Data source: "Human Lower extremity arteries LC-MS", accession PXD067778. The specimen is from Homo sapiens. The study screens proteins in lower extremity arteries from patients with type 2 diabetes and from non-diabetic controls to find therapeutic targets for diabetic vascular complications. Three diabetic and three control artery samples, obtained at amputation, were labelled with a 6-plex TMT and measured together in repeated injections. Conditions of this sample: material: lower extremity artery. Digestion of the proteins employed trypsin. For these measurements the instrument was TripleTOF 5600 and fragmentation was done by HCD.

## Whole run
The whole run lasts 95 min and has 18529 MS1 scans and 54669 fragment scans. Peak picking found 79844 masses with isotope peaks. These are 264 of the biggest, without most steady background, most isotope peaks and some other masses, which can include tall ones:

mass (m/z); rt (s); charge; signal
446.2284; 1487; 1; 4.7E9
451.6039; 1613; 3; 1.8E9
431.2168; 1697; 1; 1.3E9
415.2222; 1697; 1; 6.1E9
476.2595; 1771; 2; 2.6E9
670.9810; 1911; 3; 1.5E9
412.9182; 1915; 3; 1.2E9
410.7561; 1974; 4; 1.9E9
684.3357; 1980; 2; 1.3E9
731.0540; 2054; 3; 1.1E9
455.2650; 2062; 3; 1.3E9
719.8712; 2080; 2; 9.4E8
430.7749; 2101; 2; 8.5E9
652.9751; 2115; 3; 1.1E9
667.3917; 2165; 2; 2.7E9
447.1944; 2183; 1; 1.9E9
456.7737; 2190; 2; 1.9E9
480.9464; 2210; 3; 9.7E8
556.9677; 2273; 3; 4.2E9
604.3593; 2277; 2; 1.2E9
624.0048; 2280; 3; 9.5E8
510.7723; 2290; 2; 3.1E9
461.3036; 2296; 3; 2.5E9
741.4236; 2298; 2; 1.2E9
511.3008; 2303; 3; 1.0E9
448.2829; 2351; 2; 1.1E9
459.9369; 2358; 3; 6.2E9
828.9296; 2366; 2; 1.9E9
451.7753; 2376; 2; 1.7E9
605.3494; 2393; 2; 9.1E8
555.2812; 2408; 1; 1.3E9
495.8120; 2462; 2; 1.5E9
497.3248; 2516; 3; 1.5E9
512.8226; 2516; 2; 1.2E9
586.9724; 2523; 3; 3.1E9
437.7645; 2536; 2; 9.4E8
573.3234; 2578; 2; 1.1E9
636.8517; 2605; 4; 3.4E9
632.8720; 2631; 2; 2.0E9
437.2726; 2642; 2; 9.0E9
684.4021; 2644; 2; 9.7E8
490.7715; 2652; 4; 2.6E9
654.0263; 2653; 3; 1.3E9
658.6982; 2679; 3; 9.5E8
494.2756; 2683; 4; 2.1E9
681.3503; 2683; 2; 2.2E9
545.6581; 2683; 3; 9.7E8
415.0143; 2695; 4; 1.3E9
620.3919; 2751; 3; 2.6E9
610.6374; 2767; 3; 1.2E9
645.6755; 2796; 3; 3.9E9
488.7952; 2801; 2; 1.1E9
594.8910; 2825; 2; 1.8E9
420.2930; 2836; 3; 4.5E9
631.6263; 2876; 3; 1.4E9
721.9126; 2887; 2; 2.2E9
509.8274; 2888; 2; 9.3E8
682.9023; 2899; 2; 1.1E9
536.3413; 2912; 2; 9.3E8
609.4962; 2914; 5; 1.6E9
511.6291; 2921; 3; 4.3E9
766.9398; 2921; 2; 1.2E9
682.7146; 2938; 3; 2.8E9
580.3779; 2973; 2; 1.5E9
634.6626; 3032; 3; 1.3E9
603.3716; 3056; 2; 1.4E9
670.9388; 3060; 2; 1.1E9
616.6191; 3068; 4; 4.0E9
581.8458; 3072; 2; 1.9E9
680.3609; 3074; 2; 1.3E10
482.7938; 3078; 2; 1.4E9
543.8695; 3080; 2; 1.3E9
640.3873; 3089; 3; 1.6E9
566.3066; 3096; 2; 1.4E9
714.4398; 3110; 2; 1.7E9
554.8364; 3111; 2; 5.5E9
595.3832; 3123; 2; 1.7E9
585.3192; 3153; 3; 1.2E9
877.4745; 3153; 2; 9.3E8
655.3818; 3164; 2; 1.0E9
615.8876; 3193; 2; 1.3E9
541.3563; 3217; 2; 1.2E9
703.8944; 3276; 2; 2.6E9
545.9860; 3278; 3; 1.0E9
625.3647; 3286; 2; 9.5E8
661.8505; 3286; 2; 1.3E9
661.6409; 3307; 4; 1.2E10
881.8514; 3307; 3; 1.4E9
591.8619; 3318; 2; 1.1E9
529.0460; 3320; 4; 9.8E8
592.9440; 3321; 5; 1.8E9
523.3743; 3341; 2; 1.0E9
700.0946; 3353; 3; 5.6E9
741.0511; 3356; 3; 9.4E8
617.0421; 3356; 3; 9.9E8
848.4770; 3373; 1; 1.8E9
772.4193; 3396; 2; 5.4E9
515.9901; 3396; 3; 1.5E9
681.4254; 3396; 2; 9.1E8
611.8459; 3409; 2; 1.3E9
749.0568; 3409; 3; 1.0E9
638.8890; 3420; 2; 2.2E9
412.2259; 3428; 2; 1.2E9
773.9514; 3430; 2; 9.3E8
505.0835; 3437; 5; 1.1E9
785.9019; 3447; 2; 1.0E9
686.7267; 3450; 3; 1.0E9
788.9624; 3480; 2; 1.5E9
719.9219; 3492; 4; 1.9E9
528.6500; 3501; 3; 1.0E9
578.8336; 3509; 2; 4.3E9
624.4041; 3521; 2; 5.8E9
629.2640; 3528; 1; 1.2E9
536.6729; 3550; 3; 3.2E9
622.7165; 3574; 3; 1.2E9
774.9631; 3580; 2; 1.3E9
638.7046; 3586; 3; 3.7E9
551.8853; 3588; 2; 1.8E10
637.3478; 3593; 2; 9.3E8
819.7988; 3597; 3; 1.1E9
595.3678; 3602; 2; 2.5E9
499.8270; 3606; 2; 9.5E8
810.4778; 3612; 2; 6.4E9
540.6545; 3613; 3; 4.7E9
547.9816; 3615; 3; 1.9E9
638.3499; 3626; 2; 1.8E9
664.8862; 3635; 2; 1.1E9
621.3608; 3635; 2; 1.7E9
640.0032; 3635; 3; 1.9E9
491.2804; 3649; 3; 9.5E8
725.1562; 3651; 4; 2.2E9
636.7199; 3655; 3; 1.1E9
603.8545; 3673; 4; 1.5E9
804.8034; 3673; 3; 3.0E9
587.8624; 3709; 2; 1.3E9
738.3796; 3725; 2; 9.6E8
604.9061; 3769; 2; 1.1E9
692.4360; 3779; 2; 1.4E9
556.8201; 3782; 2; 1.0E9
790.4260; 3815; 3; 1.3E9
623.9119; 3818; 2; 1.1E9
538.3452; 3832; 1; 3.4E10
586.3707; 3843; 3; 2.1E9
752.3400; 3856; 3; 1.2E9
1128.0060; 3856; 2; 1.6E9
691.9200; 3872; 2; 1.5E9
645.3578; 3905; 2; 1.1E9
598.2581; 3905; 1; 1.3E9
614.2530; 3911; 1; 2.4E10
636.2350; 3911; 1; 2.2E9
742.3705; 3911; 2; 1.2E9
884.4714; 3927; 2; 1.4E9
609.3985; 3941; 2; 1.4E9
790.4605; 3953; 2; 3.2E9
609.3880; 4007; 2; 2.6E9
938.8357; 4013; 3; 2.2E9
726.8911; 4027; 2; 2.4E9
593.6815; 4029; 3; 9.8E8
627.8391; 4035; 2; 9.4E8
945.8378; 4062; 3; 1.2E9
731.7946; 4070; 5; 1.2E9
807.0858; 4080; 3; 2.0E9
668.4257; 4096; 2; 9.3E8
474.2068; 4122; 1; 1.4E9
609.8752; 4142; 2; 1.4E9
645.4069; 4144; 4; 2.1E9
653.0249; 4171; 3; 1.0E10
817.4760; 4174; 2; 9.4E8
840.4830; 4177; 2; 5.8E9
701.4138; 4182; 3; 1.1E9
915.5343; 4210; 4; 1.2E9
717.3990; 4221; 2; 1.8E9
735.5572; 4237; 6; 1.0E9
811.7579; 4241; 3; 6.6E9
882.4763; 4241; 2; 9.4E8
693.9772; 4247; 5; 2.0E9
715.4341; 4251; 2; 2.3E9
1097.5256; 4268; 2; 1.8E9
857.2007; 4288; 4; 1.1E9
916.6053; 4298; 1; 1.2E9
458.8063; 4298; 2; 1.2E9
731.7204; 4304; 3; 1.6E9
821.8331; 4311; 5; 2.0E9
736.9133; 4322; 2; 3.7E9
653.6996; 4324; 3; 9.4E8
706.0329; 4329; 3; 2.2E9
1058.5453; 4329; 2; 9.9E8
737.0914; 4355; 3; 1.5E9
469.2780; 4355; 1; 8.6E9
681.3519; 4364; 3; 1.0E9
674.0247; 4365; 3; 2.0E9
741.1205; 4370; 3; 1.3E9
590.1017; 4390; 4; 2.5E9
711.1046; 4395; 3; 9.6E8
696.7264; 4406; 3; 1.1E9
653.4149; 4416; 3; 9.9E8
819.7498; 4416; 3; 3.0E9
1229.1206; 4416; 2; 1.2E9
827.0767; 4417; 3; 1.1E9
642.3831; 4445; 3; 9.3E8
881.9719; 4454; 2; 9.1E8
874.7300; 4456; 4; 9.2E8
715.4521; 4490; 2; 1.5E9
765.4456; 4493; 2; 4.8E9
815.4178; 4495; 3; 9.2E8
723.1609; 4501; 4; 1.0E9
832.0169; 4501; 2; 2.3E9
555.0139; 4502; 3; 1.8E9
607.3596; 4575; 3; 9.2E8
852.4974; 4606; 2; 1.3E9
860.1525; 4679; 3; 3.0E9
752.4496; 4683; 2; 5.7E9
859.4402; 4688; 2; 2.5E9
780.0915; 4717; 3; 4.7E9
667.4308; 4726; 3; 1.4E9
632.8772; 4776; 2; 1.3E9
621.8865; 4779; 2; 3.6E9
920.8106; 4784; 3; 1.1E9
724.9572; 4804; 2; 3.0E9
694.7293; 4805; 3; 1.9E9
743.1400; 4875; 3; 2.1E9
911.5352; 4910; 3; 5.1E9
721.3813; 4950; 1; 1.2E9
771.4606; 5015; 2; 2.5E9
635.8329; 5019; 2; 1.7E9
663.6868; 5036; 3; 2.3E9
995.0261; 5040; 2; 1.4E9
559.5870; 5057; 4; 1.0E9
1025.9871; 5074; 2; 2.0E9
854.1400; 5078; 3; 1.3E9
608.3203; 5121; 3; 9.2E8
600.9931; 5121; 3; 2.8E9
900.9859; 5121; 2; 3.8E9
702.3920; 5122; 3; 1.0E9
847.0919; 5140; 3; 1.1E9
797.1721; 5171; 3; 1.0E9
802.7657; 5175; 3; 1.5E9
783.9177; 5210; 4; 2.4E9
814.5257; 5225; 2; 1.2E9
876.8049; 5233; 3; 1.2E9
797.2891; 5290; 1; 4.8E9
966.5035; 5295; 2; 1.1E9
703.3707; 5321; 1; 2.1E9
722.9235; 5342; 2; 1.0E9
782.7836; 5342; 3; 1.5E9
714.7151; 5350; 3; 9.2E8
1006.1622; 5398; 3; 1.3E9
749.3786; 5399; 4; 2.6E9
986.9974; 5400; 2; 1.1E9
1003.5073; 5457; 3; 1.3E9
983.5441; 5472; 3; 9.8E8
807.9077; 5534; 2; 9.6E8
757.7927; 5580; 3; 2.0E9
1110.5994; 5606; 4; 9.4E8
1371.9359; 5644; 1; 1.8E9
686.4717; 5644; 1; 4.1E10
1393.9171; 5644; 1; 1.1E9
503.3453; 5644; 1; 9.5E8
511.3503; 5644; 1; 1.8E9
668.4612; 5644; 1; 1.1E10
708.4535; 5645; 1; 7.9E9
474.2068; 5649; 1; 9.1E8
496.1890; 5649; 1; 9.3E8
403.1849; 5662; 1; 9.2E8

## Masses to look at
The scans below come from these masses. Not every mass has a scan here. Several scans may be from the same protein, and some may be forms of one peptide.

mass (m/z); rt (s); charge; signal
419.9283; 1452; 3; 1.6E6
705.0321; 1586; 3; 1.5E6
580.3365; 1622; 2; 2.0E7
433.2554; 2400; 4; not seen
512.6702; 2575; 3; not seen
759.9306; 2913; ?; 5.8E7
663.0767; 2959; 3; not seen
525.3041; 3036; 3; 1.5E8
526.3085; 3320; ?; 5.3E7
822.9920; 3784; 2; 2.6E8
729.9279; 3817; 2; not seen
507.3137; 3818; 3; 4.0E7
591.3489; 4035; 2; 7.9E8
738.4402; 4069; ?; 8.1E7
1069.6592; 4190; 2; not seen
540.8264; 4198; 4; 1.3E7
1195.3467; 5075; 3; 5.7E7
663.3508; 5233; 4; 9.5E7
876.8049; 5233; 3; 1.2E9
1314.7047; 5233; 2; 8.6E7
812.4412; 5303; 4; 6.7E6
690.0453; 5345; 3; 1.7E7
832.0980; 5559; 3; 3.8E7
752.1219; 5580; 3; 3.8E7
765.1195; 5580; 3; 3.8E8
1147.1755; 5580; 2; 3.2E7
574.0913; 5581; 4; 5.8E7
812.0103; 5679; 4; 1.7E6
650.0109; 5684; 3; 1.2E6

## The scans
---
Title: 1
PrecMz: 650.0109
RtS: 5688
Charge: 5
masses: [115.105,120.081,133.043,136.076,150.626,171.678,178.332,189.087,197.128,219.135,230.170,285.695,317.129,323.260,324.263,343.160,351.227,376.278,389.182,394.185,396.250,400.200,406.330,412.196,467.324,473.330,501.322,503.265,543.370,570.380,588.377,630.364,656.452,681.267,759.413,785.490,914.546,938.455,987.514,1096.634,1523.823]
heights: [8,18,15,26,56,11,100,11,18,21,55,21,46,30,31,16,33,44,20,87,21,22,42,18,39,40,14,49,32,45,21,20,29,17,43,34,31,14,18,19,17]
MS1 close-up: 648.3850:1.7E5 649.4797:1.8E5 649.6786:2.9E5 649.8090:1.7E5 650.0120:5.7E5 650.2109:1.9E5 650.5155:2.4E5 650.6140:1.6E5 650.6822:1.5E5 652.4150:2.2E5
Annotation: 230.17 is tag ion, 285.70 is y3(2+), 376.28 is y1, 473.33 is y2, 543.37 is b3, 570.38 is y3, 656.45 is b4, 785.49 is b5, 914.55 is b6, 1096.63 is b8-H2O, 1523.82 is b12-H2O
Rank 1: [+229.1629]-LSLLEELSLAENQLLK[+229.1629]LPVLPPK[+229.1629] with an M+1 precursor - 90%
Source protein: Mimecan (OGN, P20774)

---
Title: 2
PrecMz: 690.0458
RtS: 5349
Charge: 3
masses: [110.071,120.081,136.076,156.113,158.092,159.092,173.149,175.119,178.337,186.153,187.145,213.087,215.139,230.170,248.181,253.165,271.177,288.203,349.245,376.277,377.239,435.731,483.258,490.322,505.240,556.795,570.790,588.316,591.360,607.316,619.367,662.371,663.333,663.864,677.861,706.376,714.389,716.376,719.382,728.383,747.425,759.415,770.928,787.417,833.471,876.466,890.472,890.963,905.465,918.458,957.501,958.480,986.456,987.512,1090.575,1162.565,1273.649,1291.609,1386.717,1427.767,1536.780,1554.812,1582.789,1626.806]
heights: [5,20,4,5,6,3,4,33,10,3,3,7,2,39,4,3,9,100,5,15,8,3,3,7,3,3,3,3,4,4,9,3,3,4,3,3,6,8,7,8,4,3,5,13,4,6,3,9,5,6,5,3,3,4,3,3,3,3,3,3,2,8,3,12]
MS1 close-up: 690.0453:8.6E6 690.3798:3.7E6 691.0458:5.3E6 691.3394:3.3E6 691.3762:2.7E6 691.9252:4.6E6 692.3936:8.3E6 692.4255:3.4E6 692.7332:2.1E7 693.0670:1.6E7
Annotation: 120.08 is imm(F), 158.09 is y1-NH3, 175.12 is y1, 187.15 is internal TI-CO, 213.09 is internal PD, 215.14 is internal TI, 230.17 is tag ion, 271.18 is y2-NH3, 288.20 is y2, 349.25 is a1, 377.24 is b1, 483.26 is y4-NH3, 490.32 is b2, 588.32 is y10-NH3(2+), 619.37 is b3, 716.38 is y12-H2O(2+), 747.43 is b4, 876.47 is b5
Rank 1: [+229.1629]-FLEQELETITIPDLR plus a sodium ion in place of a proton (+21.982 Da), site not determined - 90%
Source protein: Phospholipid transfer protein (PLTP, P55058)

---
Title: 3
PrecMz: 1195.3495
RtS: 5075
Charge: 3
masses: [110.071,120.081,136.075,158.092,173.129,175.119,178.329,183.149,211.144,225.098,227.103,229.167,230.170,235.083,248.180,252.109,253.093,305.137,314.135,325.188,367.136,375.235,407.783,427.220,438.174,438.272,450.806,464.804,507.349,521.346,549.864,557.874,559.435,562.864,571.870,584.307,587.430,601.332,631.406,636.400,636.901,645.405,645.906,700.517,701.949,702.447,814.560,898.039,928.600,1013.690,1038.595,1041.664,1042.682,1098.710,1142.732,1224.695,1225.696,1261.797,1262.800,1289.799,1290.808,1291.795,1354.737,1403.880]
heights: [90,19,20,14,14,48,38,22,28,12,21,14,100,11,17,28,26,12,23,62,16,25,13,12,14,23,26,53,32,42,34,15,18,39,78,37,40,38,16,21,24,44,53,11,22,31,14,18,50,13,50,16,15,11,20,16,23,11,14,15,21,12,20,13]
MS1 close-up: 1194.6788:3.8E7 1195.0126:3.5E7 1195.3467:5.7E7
Annotation: 110.07 is imm(H), 120.08 is imm(F), 136.08 is imm(Y), 158.09 is y1-NH3, 175.12 is y1, 183.15 is internal PL-CO, 211.14 is internal PL, 225.10 is internal DH-CO, 227.10 is internal PE, 230.17 is tag ion, 252.11 is internal HN, 253.09 is internal DH, 314.14 is internal PES, 325.19 is internal PLN, 367.14 is internal DHN, 375.24 is y3, 407.78 is b3(2+), 427.22 is internal LPES, 438.17 is internal DHNA, 438.27 is internal PLNL, 464.80 is b4(2+), 521.35 is b5(2+), 559.44 is a1, 562.86 is b6-H2O(2+), 571.87 is b6(2+), 584.31 is y5-NH3, 587.43 is b1, 601.33 is y5, 636.40 is b7-H2O(2+), 636.90 is b7-H2O(2+)+i, 645.41 is b7(2+), 645.91 is b7(2+)+i, 700.52 is b2, 701.95 is b8(2+), 702.45 is b8(2+)+i, 814.56 is b3, 928.60 is b4, 1038.60 is y9, 1142.73 is b6, 1224.70 is y11, 1225.70 is y11+i, 1289.80 is b7, 1290.81 is b7+i
Rank 1: [+229.1629]-K[+229.1629]LNNLTFLYLDHNALESVPLNLPESLR with an M+2 precursor - 98%
Source protein: Mimecan (OGN, P20774)

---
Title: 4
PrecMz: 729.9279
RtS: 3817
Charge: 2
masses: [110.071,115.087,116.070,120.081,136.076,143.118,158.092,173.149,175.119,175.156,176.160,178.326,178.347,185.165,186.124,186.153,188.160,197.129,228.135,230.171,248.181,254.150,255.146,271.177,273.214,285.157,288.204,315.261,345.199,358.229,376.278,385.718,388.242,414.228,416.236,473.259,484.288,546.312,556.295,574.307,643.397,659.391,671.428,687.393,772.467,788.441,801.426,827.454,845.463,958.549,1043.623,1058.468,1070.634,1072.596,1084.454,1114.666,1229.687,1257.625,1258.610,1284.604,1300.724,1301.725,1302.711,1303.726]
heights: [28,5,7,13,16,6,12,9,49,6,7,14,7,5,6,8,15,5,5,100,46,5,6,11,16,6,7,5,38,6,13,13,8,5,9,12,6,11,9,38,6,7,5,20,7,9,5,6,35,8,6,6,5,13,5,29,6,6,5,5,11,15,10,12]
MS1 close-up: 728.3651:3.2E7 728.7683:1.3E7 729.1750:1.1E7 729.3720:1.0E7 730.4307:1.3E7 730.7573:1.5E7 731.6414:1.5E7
Annotation: 158.09 is y1-NH3, 175.12 is y1, 228.14 is internal LN, 230.17 is tag ion, 271.18 is y2-NH3, 285.16 is internal GLN, 288.20 is y2, 345.20 is b1, 388.24 is a2, 416.24 is b2, 473.26 is b3, 484.29 is y4-NH3, 546.31 is a4, 556.30 is b4-H2O, 574.31 is b4, 671.43 is y6, 687.39 is b5, 772.47 is y7, 788.44 is b6, 827.45 is b7-H2O, 845.46 is b7, 958.55 is b8, 1043.62 is y10, 1072.60 is b9, 1114.67 is y11
Rank 1: [+229.1629]-DAGTITGLNVLR - 99%
Source protein: Heat shock-related 70 kDa protein 2 (HSPA2, P54652)

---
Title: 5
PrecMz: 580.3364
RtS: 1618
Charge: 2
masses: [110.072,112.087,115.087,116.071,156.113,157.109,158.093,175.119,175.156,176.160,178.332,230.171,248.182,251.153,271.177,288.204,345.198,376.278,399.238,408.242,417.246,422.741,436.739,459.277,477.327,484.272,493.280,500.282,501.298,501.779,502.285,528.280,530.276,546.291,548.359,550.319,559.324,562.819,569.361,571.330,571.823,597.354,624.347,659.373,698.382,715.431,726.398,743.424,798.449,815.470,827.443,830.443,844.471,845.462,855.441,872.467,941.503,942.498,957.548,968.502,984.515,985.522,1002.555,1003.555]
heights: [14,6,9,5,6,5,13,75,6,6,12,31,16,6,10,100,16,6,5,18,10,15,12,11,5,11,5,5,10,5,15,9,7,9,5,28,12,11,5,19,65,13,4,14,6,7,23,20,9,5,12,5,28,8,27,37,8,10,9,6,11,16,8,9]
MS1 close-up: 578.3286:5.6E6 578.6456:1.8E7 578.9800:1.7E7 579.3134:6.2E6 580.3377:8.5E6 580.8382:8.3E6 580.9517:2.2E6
Annotation: 112.09 is imm(R-NH3), 157.11 is y1-H2O, 158.09 is y1-NH3, 175.12 is y1, 230.17 is tag ion, 271.18 is y2-NH3, 288.20 is y2, 345.20 is b1, 399.24 is y3-H2O, 408.24 is y6(2+), 417.25 is y3, 436.74 is b5(2+), 484.27 is b2-NH3, 493.28 is b6(2+), 501.30 is b2, 528.28 is y4-H2O, 546.29 is y4, 571.33 is precursor-H2O(2+), 571.82 is precursor-NH3(2+), 597.35 is b3-NH3, 659.37 is y5, 715.43 is a4, 726.40 is b4-NH3, 743.42 is b4, 798.45 is y6-NH3, 815.47 is y6, 844.47 is a5, 855.44 is b5-NH3, 872.47 is b5
Rank 1: [+229.1629]-DRIEEIR - 99%
Source protein: Mimecan (OGN, P20774) (or a close relative)

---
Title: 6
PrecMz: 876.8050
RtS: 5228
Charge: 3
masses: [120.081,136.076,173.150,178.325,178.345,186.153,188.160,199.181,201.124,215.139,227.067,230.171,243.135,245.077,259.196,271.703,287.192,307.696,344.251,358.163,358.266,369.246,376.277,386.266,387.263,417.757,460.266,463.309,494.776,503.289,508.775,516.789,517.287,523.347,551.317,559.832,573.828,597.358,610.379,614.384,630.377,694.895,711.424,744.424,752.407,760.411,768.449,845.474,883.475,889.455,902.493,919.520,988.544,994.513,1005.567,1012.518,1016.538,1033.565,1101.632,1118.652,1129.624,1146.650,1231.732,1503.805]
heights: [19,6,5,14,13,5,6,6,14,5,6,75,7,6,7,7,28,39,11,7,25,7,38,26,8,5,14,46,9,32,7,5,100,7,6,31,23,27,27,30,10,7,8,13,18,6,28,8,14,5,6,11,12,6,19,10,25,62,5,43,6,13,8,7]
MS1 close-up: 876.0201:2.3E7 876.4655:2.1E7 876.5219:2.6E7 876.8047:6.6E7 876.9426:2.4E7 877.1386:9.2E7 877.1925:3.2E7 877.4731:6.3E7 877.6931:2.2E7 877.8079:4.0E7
Annotation: 120.08 is imm(F), 215.14 is internal IE-CO, 227.07 is internal ED-H2O, 230.17 is tag ion, 243.14 is internal IE, 245.08 is internal ED, 307.70 is b3(2+), 358.16 is internal IED, 358.27 is y1-H2O, 376.28 is y1, 460.27 is b6(2+), 463.31 is y2, 508.78 is b7-NH3(2+), 517.29 is b7(2+), 573.83 is b8(2+), 597.36 is b3-NH3, 610.38 is y3, 614.38 is b3, 630.38 is b9(2+), 694.90 is b10(2+), 711.42 is y4, 744.42 is b4-NH3, 752.41 is b11(2+), 768.45 is y5, 845.47 is b5-NH3, 883.48 is y6, 902.49 is b6-NH3, 919.52 is b6, 994.51 is y7-H2O, 1005.57 is a7, 1012.52 is y7, 1016.54 is b7-NH3, 1033.57 is b7, 1118.65 is a8, 1129.62 is b8-NH3, 1146.65 is b8, 1503.81 is b11
Rank 1: [+229.1629]-RLDFTGNLIEDIEDGTFSK[+229.1629] - 99%
Source protein: Mimecan (OGN, P20774)

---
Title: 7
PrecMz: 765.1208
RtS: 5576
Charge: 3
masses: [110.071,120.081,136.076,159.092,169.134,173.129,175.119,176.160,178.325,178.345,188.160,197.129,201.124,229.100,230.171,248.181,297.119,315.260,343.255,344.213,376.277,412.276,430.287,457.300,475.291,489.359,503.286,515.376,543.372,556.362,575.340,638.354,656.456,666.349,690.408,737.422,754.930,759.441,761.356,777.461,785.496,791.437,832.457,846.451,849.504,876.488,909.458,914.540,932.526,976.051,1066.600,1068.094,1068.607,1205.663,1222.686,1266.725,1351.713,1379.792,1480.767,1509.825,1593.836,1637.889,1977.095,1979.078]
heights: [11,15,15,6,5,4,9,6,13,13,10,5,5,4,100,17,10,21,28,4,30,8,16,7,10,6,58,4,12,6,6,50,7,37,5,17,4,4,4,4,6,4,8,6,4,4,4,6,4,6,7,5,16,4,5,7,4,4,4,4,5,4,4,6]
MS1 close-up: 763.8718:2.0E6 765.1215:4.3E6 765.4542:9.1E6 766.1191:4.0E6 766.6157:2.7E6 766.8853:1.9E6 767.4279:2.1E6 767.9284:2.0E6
Annotation: 230.17 is tag ion, 315.26 is a1, 343.26 is b1, 376.28 is y1, 412.28 is b2-H2O, 430.29 is b2, 489.36 is y2, 515.38 is a3, 543.37 is b3, 656.46 is b4, 690.41 is y10(2+), 754.93 is y11(2+), 759.44 is precursor-NH3(3+), 785.50 is b5, 914.54 is b6, 932.53 is y14(2+), 976.05 is y15(2+), 1066.60 is y7, 1266.73 is y9, 1637.89 is y12
Rank 1: [+229.1629]-LSLLEELSLAENQLLK[+229.1629], carrying a sodium ion in place of a proton (+21.982 Da) at an undetermined site - 90%
Source protein: Mimecan (OGN, P20774)

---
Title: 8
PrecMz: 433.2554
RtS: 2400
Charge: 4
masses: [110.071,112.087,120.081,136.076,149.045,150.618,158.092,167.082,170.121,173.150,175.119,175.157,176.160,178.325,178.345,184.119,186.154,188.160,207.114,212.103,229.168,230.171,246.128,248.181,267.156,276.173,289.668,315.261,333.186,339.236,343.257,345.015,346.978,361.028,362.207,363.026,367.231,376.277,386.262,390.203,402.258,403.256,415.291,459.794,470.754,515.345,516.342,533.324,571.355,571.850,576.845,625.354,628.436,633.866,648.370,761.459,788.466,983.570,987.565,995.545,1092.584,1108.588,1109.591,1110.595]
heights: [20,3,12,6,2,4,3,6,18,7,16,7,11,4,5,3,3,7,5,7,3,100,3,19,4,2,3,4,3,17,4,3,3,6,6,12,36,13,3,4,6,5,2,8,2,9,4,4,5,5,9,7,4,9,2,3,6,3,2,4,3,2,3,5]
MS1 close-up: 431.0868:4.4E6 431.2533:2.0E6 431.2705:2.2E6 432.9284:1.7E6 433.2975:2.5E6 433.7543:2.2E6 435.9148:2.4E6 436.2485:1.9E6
Annotation: 110.07 is imm(H), 112.09 is imm(R-NH3), 120.08 is imm(F), 158.09 is y1-NH3, 175.12 is y1, 184.12 is b1(2+), 230.17 is tag ion, 289.67 is b3(2+), 333.19 is b4(2+), 339.24 is a1, 367.23 is b1, 403.26 is y4(2+), 459.79 is y5(2+), 533.32 is y6(2+), 576.85 is y7(2+), 625.35 is y8-NH3(2+), 628.44 is y3-NH3, 633.87 is y8(2+), 788.47 is y4-NH3
Rank 1: [+229.1629]-HPNSFIC[+57.0215]LK[+229.1629]R - 99%
Source protein: Mimecan (OGN, P20774)

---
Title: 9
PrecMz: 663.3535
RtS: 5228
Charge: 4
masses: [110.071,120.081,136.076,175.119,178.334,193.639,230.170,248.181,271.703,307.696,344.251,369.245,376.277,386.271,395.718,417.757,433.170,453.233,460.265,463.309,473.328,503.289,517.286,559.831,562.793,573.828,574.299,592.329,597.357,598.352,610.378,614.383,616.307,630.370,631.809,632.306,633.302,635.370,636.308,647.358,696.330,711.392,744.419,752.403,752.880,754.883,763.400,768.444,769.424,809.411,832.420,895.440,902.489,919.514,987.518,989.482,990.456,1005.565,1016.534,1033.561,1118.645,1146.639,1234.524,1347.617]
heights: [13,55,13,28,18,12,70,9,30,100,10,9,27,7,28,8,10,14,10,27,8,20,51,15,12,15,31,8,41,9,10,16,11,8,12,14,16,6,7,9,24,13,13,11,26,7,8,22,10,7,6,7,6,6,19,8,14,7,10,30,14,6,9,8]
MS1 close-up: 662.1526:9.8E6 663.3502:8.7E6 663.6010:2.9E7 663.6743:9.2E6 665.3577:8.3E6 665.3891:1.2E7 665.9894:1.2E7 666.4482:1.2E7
Compared with scan 6, the neutral mass is about 21.99 Da heavier. Recurring here: scan 6's b8, b8(2+), b9(2+), b11(2+), y1, y2, y3 and y5.
Annotation: 120.08 is imm(F), 193.64 is b1(2+), 230.17 is tag ion, 307.70 is b3(2+), 376.28 is y1, 386.27 is b1, 453.23 is y6(2+), 460.27 is b6(2+), 463.31 is y2, 517.29 is b7(2+), 573.83 is b8(2+), 574.30 is y8(2+), 597.36 is b3-NH3, 610.38 is y3, 614.38 is b3, 630.37 is b9(2+), 631.81 is y9(2+), 632.31 is y9(2+)+i, 696.33 is y10(2+), 744.42 is b4-NH3, 752.40 is b11(2+), 768.44 is y5, 809.41 is y12(2+), 902.49 is b6-NH3, 919.51 is b6, 1005.57 is a7, 1016.53 is b7-NH3, 1033.56 is b7, 1146.64 is b8
Rank 1: [+229.1629]-RLDFTGNLIEDIEDGTFSK[+229.1629] with a sodium ion in place of a proton (+21.982 Da) (unlocalised) - 90%
Source protein: Mimecan (OGN, P20774)

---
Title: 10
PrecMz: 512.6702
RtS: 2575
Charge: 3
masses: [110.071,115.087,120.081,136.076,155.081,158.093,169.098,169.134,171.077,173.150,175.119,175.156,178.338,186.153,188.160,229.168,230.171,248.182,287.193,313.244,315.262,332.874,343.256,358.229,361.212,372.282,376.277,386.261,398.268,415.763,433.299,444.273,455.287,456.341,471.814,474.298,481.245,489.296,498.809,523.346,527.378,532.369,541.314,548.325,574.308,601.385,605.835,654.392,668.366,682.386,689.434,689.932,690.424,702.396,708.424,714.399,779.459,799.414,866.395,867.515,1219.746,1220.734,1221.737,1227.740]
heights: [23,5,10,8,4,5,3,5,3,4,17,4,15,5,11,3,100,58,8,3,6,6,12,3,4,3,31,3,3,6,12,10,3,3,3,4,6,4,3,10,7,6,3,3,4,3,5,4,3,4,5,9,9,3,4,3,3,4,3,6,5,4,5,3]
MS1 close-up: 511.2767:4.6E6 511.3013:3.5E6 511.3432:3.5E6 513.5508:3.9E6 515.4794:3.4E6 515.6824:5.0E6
Annotation: 120.08 is imm(F), 230.17 is tag ion, 287.19 is b1, 372.28 is a2, 376.28 is y1, 471.81 is b5(2+), 498.81 is b6-NH3(2+), 523.35 is y2, 708.42 is y4, 779.46 is y5
Rank 1: [+229.1629]-GIK[+229.1629]ANAFK[+229.1629] - 90%
Source protein: Mimecan (OGN, P20774)

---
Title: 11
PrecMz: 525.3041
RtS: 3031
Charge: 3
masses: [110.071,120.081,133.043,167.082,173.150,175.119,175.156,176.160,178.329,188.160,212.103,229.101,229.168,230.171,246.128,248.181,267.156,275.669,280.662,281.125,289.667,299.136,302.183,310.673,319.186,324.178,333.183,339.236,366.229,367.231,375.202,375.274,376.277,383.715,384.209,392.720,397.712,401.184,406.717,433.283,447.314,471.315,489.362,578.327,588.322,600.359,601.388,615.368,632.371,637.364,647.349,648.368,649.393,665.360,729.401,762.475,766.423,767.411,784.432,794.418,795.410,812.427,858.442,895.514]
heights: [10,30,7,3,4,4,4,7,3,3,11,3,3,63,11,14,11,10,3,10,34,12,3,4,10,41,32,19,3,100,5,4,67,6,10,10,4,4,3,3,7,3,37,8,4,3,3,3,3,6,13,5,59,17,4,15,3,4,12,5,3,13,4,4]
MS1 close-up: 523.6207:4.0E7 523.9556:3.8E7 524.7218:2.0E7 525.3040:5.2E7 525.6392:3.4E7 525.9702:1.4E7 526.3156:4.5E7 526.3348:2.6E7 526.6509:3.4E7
Relative to scan 8, the neutral mass is about 156.10 Da lighter. Shared peaks include scan 8's b1, b3(2+) and b4(2+).
Annotation: 110.07 is imm(H), 120.08 is imm(F), 133.04 is imm(C(cam)), 212.10 is internal PN, 230.17 is tag ion, 280.66 is b3-H2O(2+), 281.13 is internal PNS-H2O, 289.67 is b3(2+), 299.14 is internal PNS, 324.18 is b4-H2O(2+), 333.18 is b4(2+), 339.24 is a1, 367.23 is b1, 376.28 is y1, 397.71 is b5-H2O(2+), 406.72 is b5(2+), 489.36 is y2, 578.33 is b3, 632.37 is y3-NH3, 637.36 is a4, 647.35 is b4-H2O, 649.39 is y3, 665.36 is b4, 762.48 is y4, 784.43 is a5, 794.42 is b5-H2O, 812.43 is b5
Rank 1: [+229.1629]-HPNSFIC[+57.0215]LK[+229.1629] - 99%
Source protein: Mimecan (OGN, P20774)

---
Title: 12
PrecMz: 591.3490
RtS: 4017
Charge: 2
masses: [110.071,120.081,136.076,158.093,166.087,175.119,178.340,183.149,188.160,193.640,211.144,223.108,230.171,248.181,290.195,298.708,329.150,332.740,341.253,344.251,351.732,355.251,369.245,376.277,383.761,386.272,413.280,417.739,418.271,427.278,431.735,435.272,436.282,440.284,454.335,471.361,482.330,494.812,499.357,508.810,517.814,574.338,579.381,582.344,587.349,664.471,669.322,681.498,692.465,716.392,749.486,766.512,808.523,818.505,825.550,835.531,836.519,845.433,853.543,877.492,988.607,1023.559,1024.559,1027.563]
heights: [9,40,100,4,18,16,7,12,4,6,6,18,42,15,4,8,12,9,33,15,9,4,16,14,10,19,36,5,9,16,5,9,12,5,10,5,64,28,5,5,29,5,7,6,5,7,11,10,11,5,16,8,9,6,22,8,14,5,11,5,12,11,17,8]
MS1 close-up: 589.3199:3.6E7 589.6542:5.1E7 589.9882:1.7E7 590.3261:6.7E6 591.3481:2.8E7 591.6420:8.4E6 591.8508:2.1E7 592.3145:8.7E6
Annotation: 120.08 is imm(F), 136.08 is imm(Y), 166.09 is y1, 183.15 is internal LP-CO, 211.14 is internal LP, 230.17 is tag ion, 329.15 is y2, 355.25 is b4(2+), 383.76 is b5(2+), 386.27 is b1, 418.27 is b6-H2O(2+), 427.28 is b6(2+), 471.36 is a2, 482.33 is b2-NH3, 499.36 is b2, 508.81 is b7(2+), 579.38 is b3-NH3, 582.34 is precursor-H2O(2+), 692.47 is b4-NH3, 749.49 is b5-NH3, 766.51 is b5, 825.55 is a6, 835.53 is b6-H2O, 836.52 is b6-NH3, 853.54 is b6
Rank 1: [+229.1629]-RLPIGSYF - 99%
Source protein: Mimecan (OGN, P20774)

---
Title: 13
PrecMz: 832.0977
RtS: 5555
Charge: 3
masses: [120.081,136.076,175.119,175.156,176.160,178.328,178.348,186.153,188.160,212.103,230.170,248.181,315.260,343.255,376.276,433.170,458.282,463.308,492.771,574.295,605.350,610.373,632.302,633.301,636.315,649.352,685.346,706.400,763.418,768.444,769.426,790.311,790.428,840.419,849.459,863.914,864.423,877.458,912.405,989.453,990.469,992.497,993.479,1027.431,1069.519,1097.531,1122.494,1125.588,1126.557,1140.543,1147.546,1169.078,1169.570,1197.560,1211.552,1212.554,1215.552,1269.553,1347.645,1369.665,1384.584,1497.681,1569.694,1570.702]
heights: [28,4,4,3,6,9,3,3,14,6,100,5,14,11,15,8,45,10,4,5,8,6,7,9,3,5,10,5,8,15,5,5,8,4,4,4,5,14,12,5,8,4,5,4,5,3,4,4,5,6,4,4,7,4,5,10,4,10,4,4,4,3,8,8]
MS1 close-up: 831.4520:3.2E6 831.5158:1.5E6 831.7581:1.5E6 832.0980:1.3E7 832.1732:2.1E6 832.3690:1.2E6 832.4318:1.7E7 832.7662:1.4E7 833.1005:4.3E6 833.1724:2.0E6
Relative to scan 9, the neutral mass is about 156.11 Da lighter. Shared peaks include that scan's y1, y2, y3 and y5. Shifted by that mass: scan 9's b6 to 763.42 (b5 here), b7 to 877.46 (b6 here).
Annotation: 120.08 is imm(F), 230.17 is tag ion, 315.26 is a1, 343.26 is b1, 376.28 is y1, 458.28 is b2, 463.31 is y2, 605.35 is b3, 610.37 is y3, 706.40 is b4, 763.42 is b5, 768.44 is y5, 877.46 is b6, 1125.59 is y8
Rank 1: [+229.1629]-LDFTGNLIEDIEDGTFSK[+229.1629] and a sodium ion in place of a proton (+21.982 Da), position not fixed by the fragments - 90%
Source protein: Mimecan (OGN, P20774)

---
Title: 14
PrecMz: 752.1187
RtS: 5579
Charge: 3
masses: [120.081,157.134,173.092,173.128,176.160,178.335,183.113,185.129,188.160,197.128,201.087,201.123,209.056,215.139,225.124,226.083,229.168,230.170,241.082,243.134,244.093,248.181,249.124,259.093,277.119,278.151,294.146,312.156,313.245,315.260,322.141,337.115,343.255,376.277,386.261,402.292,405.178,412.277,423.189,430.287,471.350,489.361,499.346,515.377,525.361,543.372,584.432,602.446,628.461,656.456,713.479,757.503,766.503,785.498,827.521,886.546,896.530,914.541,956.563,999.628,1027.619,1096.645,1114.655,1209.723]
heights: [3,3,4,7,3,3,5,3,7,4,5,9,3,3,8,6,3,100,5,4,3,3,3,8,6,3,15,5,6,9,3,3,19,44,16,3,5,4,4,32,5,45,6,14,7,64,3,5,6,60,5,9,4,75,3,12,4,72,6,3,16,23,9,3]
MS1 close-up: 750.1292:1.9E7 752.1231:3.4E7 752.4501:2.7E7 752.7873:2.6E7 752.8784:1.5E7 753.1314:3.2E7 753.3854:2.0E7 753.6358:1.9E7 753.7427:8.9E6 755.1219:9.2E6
Relative to scan 7, the neutral mass is about 39.01 Da lighter. Recurring here: that scan's b1, b2, b3, b4, b5, b6, y1 and y2.
Annotation: 157.13 is internal LA-CO, 173.09 is internal AE-CO, 173.13 is internal SL-CO, 183.11 is internal SL-H2O, 185.13 is internal LA, 201.09 is internal AE, 201.12 is internal SL, 215.14 is internal LE-CO, 225.12 is internal LE-H2O, 226.08 is internal N[-17.0265]Q, 230.17 is tag ion, 241.08 is internal EE-H2O, 243.13 is internal LE, 259.09 is internal EE, 315.26 is a1, 343.26 is b1, 376.28 is y1, 402.29 is a2, 412.28 is b2-H2O, 430.29 is b2, 471.35 is y2-H2O, 489.36 is y2, 515.38 is a3, 525.36 is b3-H2O, 543.37 is b3, 584.43 is y3-H2O, 602.45 is y3, 628.46 is a4, 656.46 is b4, 713.48 is y4-NH3, 757.50 is a5, 785.50 is b5, 827.52 is y5, 886.55 is a6, 896.53 is b6-H2O, 914.54 is b6, 956.56 is y6, 999.63 is a7, 1027.62 is b7, 1096.65 is b8-H2O, 1114.66 is b8, 1209.72 is b9-H2O
Rank 1: [+229.1629]-LSLLEELSLAEN[-17.0265]QLLK[+229.1629] - 50% or [+229.1629]-LSLLEELSLAENQ[-17.0265]LLK[+229.1629] - 20%
Source protein: Mimecan (OGN, P20774), if the peptide is right

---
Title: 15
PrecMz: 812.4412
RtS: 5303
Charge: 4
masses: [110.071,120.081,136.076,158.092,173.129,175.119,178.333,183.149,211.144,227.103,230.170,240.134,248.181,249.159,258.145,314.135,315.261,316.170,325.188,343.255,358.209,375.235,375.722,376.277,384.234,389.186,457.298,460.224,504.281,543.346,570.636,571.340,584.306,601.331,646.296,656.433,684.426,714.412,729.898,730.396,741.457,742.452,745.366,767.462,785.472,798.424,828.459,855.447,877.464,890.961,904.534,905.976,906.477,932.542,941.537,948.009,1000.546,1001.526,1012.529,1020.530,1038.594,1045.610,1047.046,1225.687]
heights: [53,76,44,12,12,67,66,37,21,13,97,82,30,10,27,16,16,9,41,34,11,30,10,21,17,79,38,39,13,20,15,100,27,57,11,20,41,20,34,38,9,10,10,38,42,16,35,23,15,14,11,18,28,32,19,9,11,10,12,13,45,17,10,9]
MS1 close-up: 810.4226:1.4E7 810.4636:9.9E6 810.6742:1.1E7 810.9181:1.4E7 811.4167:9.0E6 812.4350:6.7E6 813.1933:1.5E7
Annotation: 110.07 is imm(H), 120.08 is imm(F), 136.08 is imm(Y), 158.09 is y1-NH3, 175.12 is y1, 183.15 is internal PL-CO, 211.14 is internal PL, 227.10 is internal PE, 230.17 is tag ion, 314.14 is internal PES, 315.26 is a1, 325.19 is internal PLN, 343.26 is b1, 358.21 is y3-NH3, 375.24 is y3, 457.30 is b2, 504.28 is y4, 543.35 is a3, 571.34 is b3, 584.31 is y5-NH3, 601.33 is y5, 656.43 is a4, 684.43 is b4, 714.41 is y6, 767.46 is b5-H2O, 785.47 is b5, 798.42 is b11(2+), 828.46 is y7, 855.45 is b12(2+), 890.96 is b13(2+), 932.54 is b6, 941.54 is y8, 1038.59 is y9
Rank 1: [+229.1629]-LNNLTFLYLDHNALESVPLNLPESLR with a sodium ion in place of a proton (+21.982 Da); the site is not settled - 90%
Source protein: Mimecan (OGN, P20774)

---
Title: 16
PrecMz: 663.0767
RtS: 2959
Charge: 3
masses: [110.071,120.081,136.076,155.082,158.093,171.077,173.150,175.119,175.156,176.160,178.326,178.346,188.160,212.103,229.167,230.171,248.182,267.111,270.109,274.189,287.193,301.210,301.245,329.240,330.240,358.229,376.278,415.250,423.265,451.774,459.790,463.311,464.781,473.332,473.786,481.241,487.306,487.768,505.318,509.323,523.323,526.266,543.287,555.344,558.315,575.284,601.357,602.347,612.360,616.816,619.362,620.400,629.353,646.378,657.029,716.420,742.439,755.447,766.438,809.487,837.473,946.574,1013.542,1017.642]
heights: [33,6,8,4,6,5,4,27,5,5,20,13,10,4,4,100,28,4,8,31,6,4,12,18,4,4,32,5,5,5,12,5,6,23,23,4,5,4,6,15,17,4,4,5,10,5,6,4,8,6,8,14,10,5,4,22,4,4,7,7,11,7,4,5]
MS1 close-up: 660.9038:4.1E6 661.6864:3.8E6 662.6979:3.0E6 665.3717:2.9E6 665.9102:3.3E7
Annotation: 230.17 is tag ion, 376.28 is y1, 415.25 is y5(2+), 423.27 is b3(2+), 464.78 is b4-H2O(2+), 473.79 is b4(2+), 487.31 is y2-H2O, 505.32 is y2, 523.32 is b5(2+), 601.36 is y3-H2O, 602.35 is y3-NH3, 619.36 is y3, 716.42 is y4, 946.57 is b4
Rank 1: [+229.1629]-EK[+229.1629]ETVIIPNEK[+229.1629] - 99%
Source protein: Mimecan (OGN, P20774)

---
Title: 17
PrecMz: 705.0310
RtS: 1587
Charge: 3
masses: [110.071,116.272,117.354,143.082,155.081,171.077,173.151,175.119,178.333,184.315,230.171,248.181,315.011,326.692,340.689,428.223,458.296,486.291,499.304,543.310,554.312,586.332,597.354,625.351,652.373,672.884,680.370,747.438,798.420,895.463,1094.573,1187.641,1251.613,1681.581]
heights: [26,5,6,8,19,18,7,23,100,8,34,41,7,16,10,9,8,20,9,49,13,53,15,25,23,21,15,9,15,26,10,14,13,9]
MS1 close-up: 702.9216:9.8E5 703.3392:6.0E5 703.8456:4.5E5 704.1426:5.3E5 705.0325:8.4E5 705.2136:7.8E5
Annotation: 110.07 is imm(H), 175.12 is y1, 230.17 is tag ion, 340.69 is b6(2+), 458.30 is a4, 486.29 is b4, 499.30 is y5, 543.31 is b5, 586.33 is y6, 652.37 is a6, 680.37 is b6, 798.42 is y8, 895.46 is y9, 1094.57 is y11
Rank 1: [+229.1629]-GAGAGHPGAGGAQPPDSPAGVR - 90%
Source protein: Beta-1-syntrophin (SNTB1, Q13884)

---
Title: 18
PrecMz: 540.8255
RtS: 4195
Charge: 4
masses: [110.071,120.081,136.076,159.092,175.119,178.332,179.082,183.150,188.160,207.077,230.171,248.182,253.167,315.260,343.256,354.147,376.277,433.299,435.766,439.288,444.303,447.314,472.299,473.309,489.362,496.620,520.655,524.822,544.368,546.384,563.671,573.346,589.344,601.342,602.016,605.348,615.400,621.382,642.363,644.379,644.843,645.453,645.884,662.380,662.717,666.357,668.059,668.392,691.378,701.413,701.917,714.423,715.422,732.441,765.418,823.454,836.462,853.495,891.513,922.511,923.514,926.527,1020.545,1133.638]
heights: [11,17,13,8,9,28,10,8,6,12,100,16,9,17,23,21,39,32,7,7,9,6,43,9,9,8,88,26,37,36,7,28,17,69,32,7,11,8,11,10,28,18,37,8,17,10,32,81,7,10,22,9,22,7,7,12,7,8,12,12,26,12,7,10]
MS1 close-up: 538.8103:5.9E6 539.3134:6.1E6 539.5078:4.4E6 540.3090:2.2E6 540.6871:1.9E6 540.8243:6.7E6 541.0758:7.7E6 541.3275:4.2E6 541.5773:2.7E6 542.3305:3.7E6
Annotation: none made
Rank 1: unassigned

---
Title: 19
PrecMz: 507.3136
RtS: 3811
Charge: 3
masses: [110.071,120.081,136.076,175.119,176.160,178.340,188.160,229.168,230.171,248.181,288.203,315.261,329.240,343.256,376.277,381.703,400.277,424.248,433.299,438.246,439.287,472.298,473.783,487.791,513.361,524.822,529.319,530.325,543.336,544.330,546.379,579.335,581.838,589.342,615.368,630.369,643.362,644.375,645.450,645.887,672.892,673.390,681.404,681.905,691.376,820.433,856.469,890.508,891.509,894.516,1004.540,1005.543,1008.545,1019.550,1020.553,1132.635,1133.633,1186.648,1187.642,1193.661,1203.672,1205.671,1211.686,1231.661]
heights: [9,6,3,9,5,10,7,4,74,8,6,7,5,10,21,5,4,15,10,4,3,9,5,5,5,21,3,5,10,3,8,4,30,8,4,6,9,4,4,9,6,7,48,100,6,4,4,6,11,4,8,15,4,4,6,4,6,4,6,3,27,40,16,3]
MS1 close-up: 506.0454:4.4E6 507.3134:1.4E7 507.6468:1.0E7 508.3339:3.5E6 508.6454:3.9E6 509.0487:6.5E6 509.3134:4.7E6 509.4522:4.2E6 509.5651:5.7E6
Annotation: none made
Rank 1: no reliable match

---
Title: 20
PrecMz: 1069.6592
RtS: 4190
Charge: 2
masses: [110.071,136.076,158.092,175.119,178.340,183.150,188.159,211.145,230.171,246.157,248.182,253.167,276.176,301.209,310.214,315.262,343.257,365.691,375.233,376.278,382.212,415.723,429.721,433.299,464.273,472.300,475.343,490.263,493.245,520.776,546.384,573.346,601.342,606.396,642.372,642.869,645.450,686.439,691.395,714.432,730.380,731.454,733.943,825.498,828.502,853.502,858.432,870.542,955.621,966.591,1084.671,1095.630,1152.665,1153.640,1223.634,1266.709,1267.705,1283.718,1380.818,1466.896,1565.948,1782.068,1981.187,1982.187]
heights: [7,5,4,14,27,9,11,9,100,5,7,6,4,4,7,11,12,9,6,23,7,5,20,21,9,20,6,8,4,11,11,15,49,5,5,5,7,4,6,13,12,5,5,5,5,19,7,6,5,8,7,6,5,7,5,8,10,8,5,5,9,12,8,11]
Annotation: 230.17 is tag ion, 310.21 is internal PIV, 315.26 is a1, 343.26 is b1, 376.28 is y1, 382.21 is internal GNPI, 433.30 is y2, 472.30 is b2, 546.38 is y3, 573.35 is a3, 601.34 is b3, 642.37 is b9(2+), 642.87 is b9(2+)+i, 645.45 is y4, 714.43 is b4, 825.50 is y13-NH3(2+), 853.50 is b13(2+), 870.54 is b5, 966.59 is b6-NH3, 1095.63 is b7-NH3, 1152.67 is b8-NH3, 1266.71 is b9-NH3, 1267.71 is b9-NH3+i, 1283.72 is b9
Rank 1: [+229.1629]-IEEIRLEGNPIVLGK[+229.1629] - 99%
Source protein: Mimecan (OGN, P20774)

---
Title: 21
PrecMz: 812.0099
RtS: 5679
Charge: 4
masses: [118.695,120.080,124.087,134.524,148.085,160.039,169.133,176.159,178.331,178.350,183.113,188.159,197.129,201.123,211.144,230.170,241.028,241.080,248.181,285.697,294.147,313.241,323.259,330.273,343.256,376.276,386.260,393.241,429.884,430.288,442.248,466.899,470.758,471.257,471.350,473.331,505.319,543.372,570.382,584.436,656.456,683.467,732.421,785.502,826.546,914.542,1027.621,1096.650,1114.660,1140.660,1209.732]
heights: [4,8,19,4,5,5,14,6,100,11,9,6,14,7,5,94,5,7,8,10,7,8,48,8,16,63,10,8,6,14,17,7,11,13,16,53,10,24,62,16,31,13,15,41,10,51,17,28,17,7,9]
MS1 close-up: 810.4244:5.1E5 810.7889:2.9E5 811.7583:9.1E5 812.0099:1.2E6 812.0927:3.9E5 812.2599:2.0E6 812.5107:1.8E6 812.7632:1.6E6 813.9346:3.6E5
Compared with scan 7, the neutral mass is about 951.67 Da heavier. Shared peaks include scan 7's b1, b2, b3, b4, b5, b6 and y1.
Annotation: 169.13 is internal PV-CO, 183.11 is internal SL-H2O, 197.13 is internal PV, 201.12 is internal SL, 211.14 is internal LP, 230.17 is tag ion, 285.70 is y3(2+), 343.26 is b1, 376.28 is y1, 430.29 is b2, 471.35 is internal LK[+229.1629], 473.33 is y2, 543.37 is b3, 570.38 is y3, 584.44 is internal LLK[+229.1629], 656.46 is b4, 683.47 is y4, 785.50 is b5, 914.54 is b6, 1027.62 is b7, 1096.65 is b8-H2O, 1114.66 is b8, 1209.73 is b9-H2O
Rank 1: [+229.1629]-LSLLEELSLAENQLLK[+229.1629]LPVLPPK[+229.1629] - 99%
Source protein: Mimecan (OGN, P20774)

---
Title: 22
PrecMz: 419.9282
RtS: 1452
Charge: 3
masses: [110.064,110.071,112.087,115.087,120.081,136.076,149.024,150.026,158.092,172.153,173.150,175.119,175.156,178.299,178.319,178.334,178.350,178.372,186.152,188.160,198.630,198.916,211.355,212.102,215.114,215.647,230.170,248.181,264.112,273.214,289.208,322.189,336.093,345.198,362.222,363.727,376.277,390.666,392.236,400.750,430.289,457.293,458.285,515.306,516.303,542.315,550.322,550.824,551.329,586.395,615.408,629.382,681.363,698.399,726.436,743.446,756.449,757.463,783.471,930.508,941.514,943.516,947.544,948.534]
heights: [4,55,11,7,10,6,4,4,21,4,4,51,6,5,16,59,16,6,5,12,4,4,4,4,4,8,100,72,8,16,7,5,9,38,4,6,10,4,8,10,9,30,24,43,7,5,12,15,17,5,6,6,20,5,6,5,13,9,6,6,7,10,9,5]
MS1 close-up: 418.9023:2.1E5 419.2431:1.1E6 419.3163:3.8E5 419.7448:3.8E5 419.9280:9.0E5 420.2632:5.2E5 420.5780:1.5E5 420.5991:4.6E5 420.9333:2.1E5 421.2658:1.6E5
Annotation: 112.09 is imm(R-NH3), 158.09 is y1-NH3, 175.12 is y1, 230.17 is tag ion, 345.20 is b1, 363.73 is y4-NH3(2+), 392.24 is y5-NH3(2+), 400.75 is y5(2+), 430.29 is a2, 457.29 is y6(2+), 458.29 is b2, 515.31 is b3, 629.38 is y3-NH3, 726.44 is y4-NH3, 783.47 is y5-NH3
Rank 1: [+229.1629]-DIGPNK[+229.1629]R - 50%
Source protein: Heat shock-related 70 kDa protein 2 (HSPA2, P54652), if the peptide is right

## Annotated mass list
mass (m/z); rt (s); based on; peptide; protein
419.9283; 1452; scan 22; [+229.1629]-DIGPNK[+229.1629]R (uncertain); HSPA2, if the peptide is right
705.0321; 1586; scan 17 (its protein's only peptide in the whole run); [+229.1629]-GAGAGHPGAGGAQPPDSPAGVR; SNTB1 (rests on one peptide)
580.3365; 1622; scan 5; [+229.1629]-DRIEEIR; OGN (or a close relative)
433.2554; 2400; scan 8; [+229.1629]-HPNSFIC[+57.0215]LK[+229.1629]R; OGN
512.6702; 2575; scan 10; [+229.1629]-GIK[+229.1629]ANAFK[+229.1629]; OGN
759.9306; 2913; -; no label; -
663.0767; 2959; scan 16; [+229.1629]-EK[+229.1629]ETVIIPNEK[+229.1629]; OGN
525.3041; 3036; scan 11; [+229.1629]-HPNSFIC[+57.0215]LK[+229.1629]; OGN
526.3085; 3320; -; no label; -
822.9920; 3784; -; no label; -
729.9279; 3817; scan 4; [+229.1629]-DAGTITGLNVLR; HSPA2
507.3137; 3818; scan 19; no label; -
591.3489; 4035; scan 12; [+229.1629]-RLPIGSYF; OGN
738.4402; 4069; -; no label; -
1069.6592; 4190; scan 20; [+229.1629]-IEEIRLEGNPIVLGK[+229.1629]; OGN
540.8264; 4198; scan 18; no label; -
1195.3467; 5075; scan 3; [+229.1629]-K[+229.1629]LNNLTFLYLDHNALESVPLNLPESLR with an M+2 precursor; OGN
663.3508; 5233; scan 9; [+229.1629]-RLDFTGNLIEDIEDGTFSK[+229.1629] + a sodium ion in place of a proton (+21.982 Da) (site open); OGN
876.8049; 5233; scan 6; [+229.1629]-RLDFTGNLIEDIEDGTFSK[+229.1629]; OGN
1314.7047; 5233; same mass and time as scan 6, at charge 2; [+229.1629]-RLDFTGNLIEDIEDGTFSK[+229.1629]; OGN
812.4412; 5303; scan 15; [+229.1629]-LNNLTFLYLDHNALESVPLNLPESLR + a sodium ion in place of a proton (+21.982 Da) (site open); OGN
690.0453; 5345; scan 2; [+229.1629]-FLEQELETITIPDLR with a sodium ion in place of a proton (+21.982 Da) (unlocalised); PLTP
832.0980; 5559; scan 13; [+229.1629]-LDFTGNLIEDIEDGTFSK[+229.1629] with a sodium ion in place of a proton (+21.982 Da) (unlocalised); OGN
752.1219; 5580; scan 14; [+229.1629]-LSLLEELSLAEN[-17.0265]QLLK[+229.1629] (uncertain); OGN, if the peptide is right
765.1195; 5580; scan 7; [+229.1629]-LSLLEELSLAENQLLK[+229.1629] with a sodium ion in place of a proton (+21.982 Da) (unlocalised); OGN
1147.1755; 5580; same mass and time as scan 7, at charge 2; [+229.1629]-LSLLEELSLAENQLLK[+229.1629] with a sodium ion in place of a proton (+21.982 Da); the site is not settled; OGN
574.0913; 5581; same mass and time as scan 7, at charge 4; [+229.1629]-LSLLEELSLAENQLLK[+229.1629], carrying a sodium ion in place of a proton (+21.982 Da) at an undetermined site; OGN
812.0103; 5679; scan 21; [+229.1629]-LSLLEELSLAENQLLK[+229.1629]LPVLPPK[+229.1629]; OGN
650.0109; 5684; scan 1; [+229.1629]-LSLLEELSLAENQLLK[+229.1629]LPVLPPK[+229.1629] with an M+1 precursor; OGN

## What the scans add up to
- Scans 1, 3, 5, 6, 7, 8, 9, 10, 11, 12, 13, 15, 16, 20 and 21: 13 peptides of Mimecan (OGN, P20774). These scans cover residues 59-69, 147-188, 203-237 and 265-298 of its 298 residues. 1 of the peptides could also come from a close relative. Scan 14 may belong here too.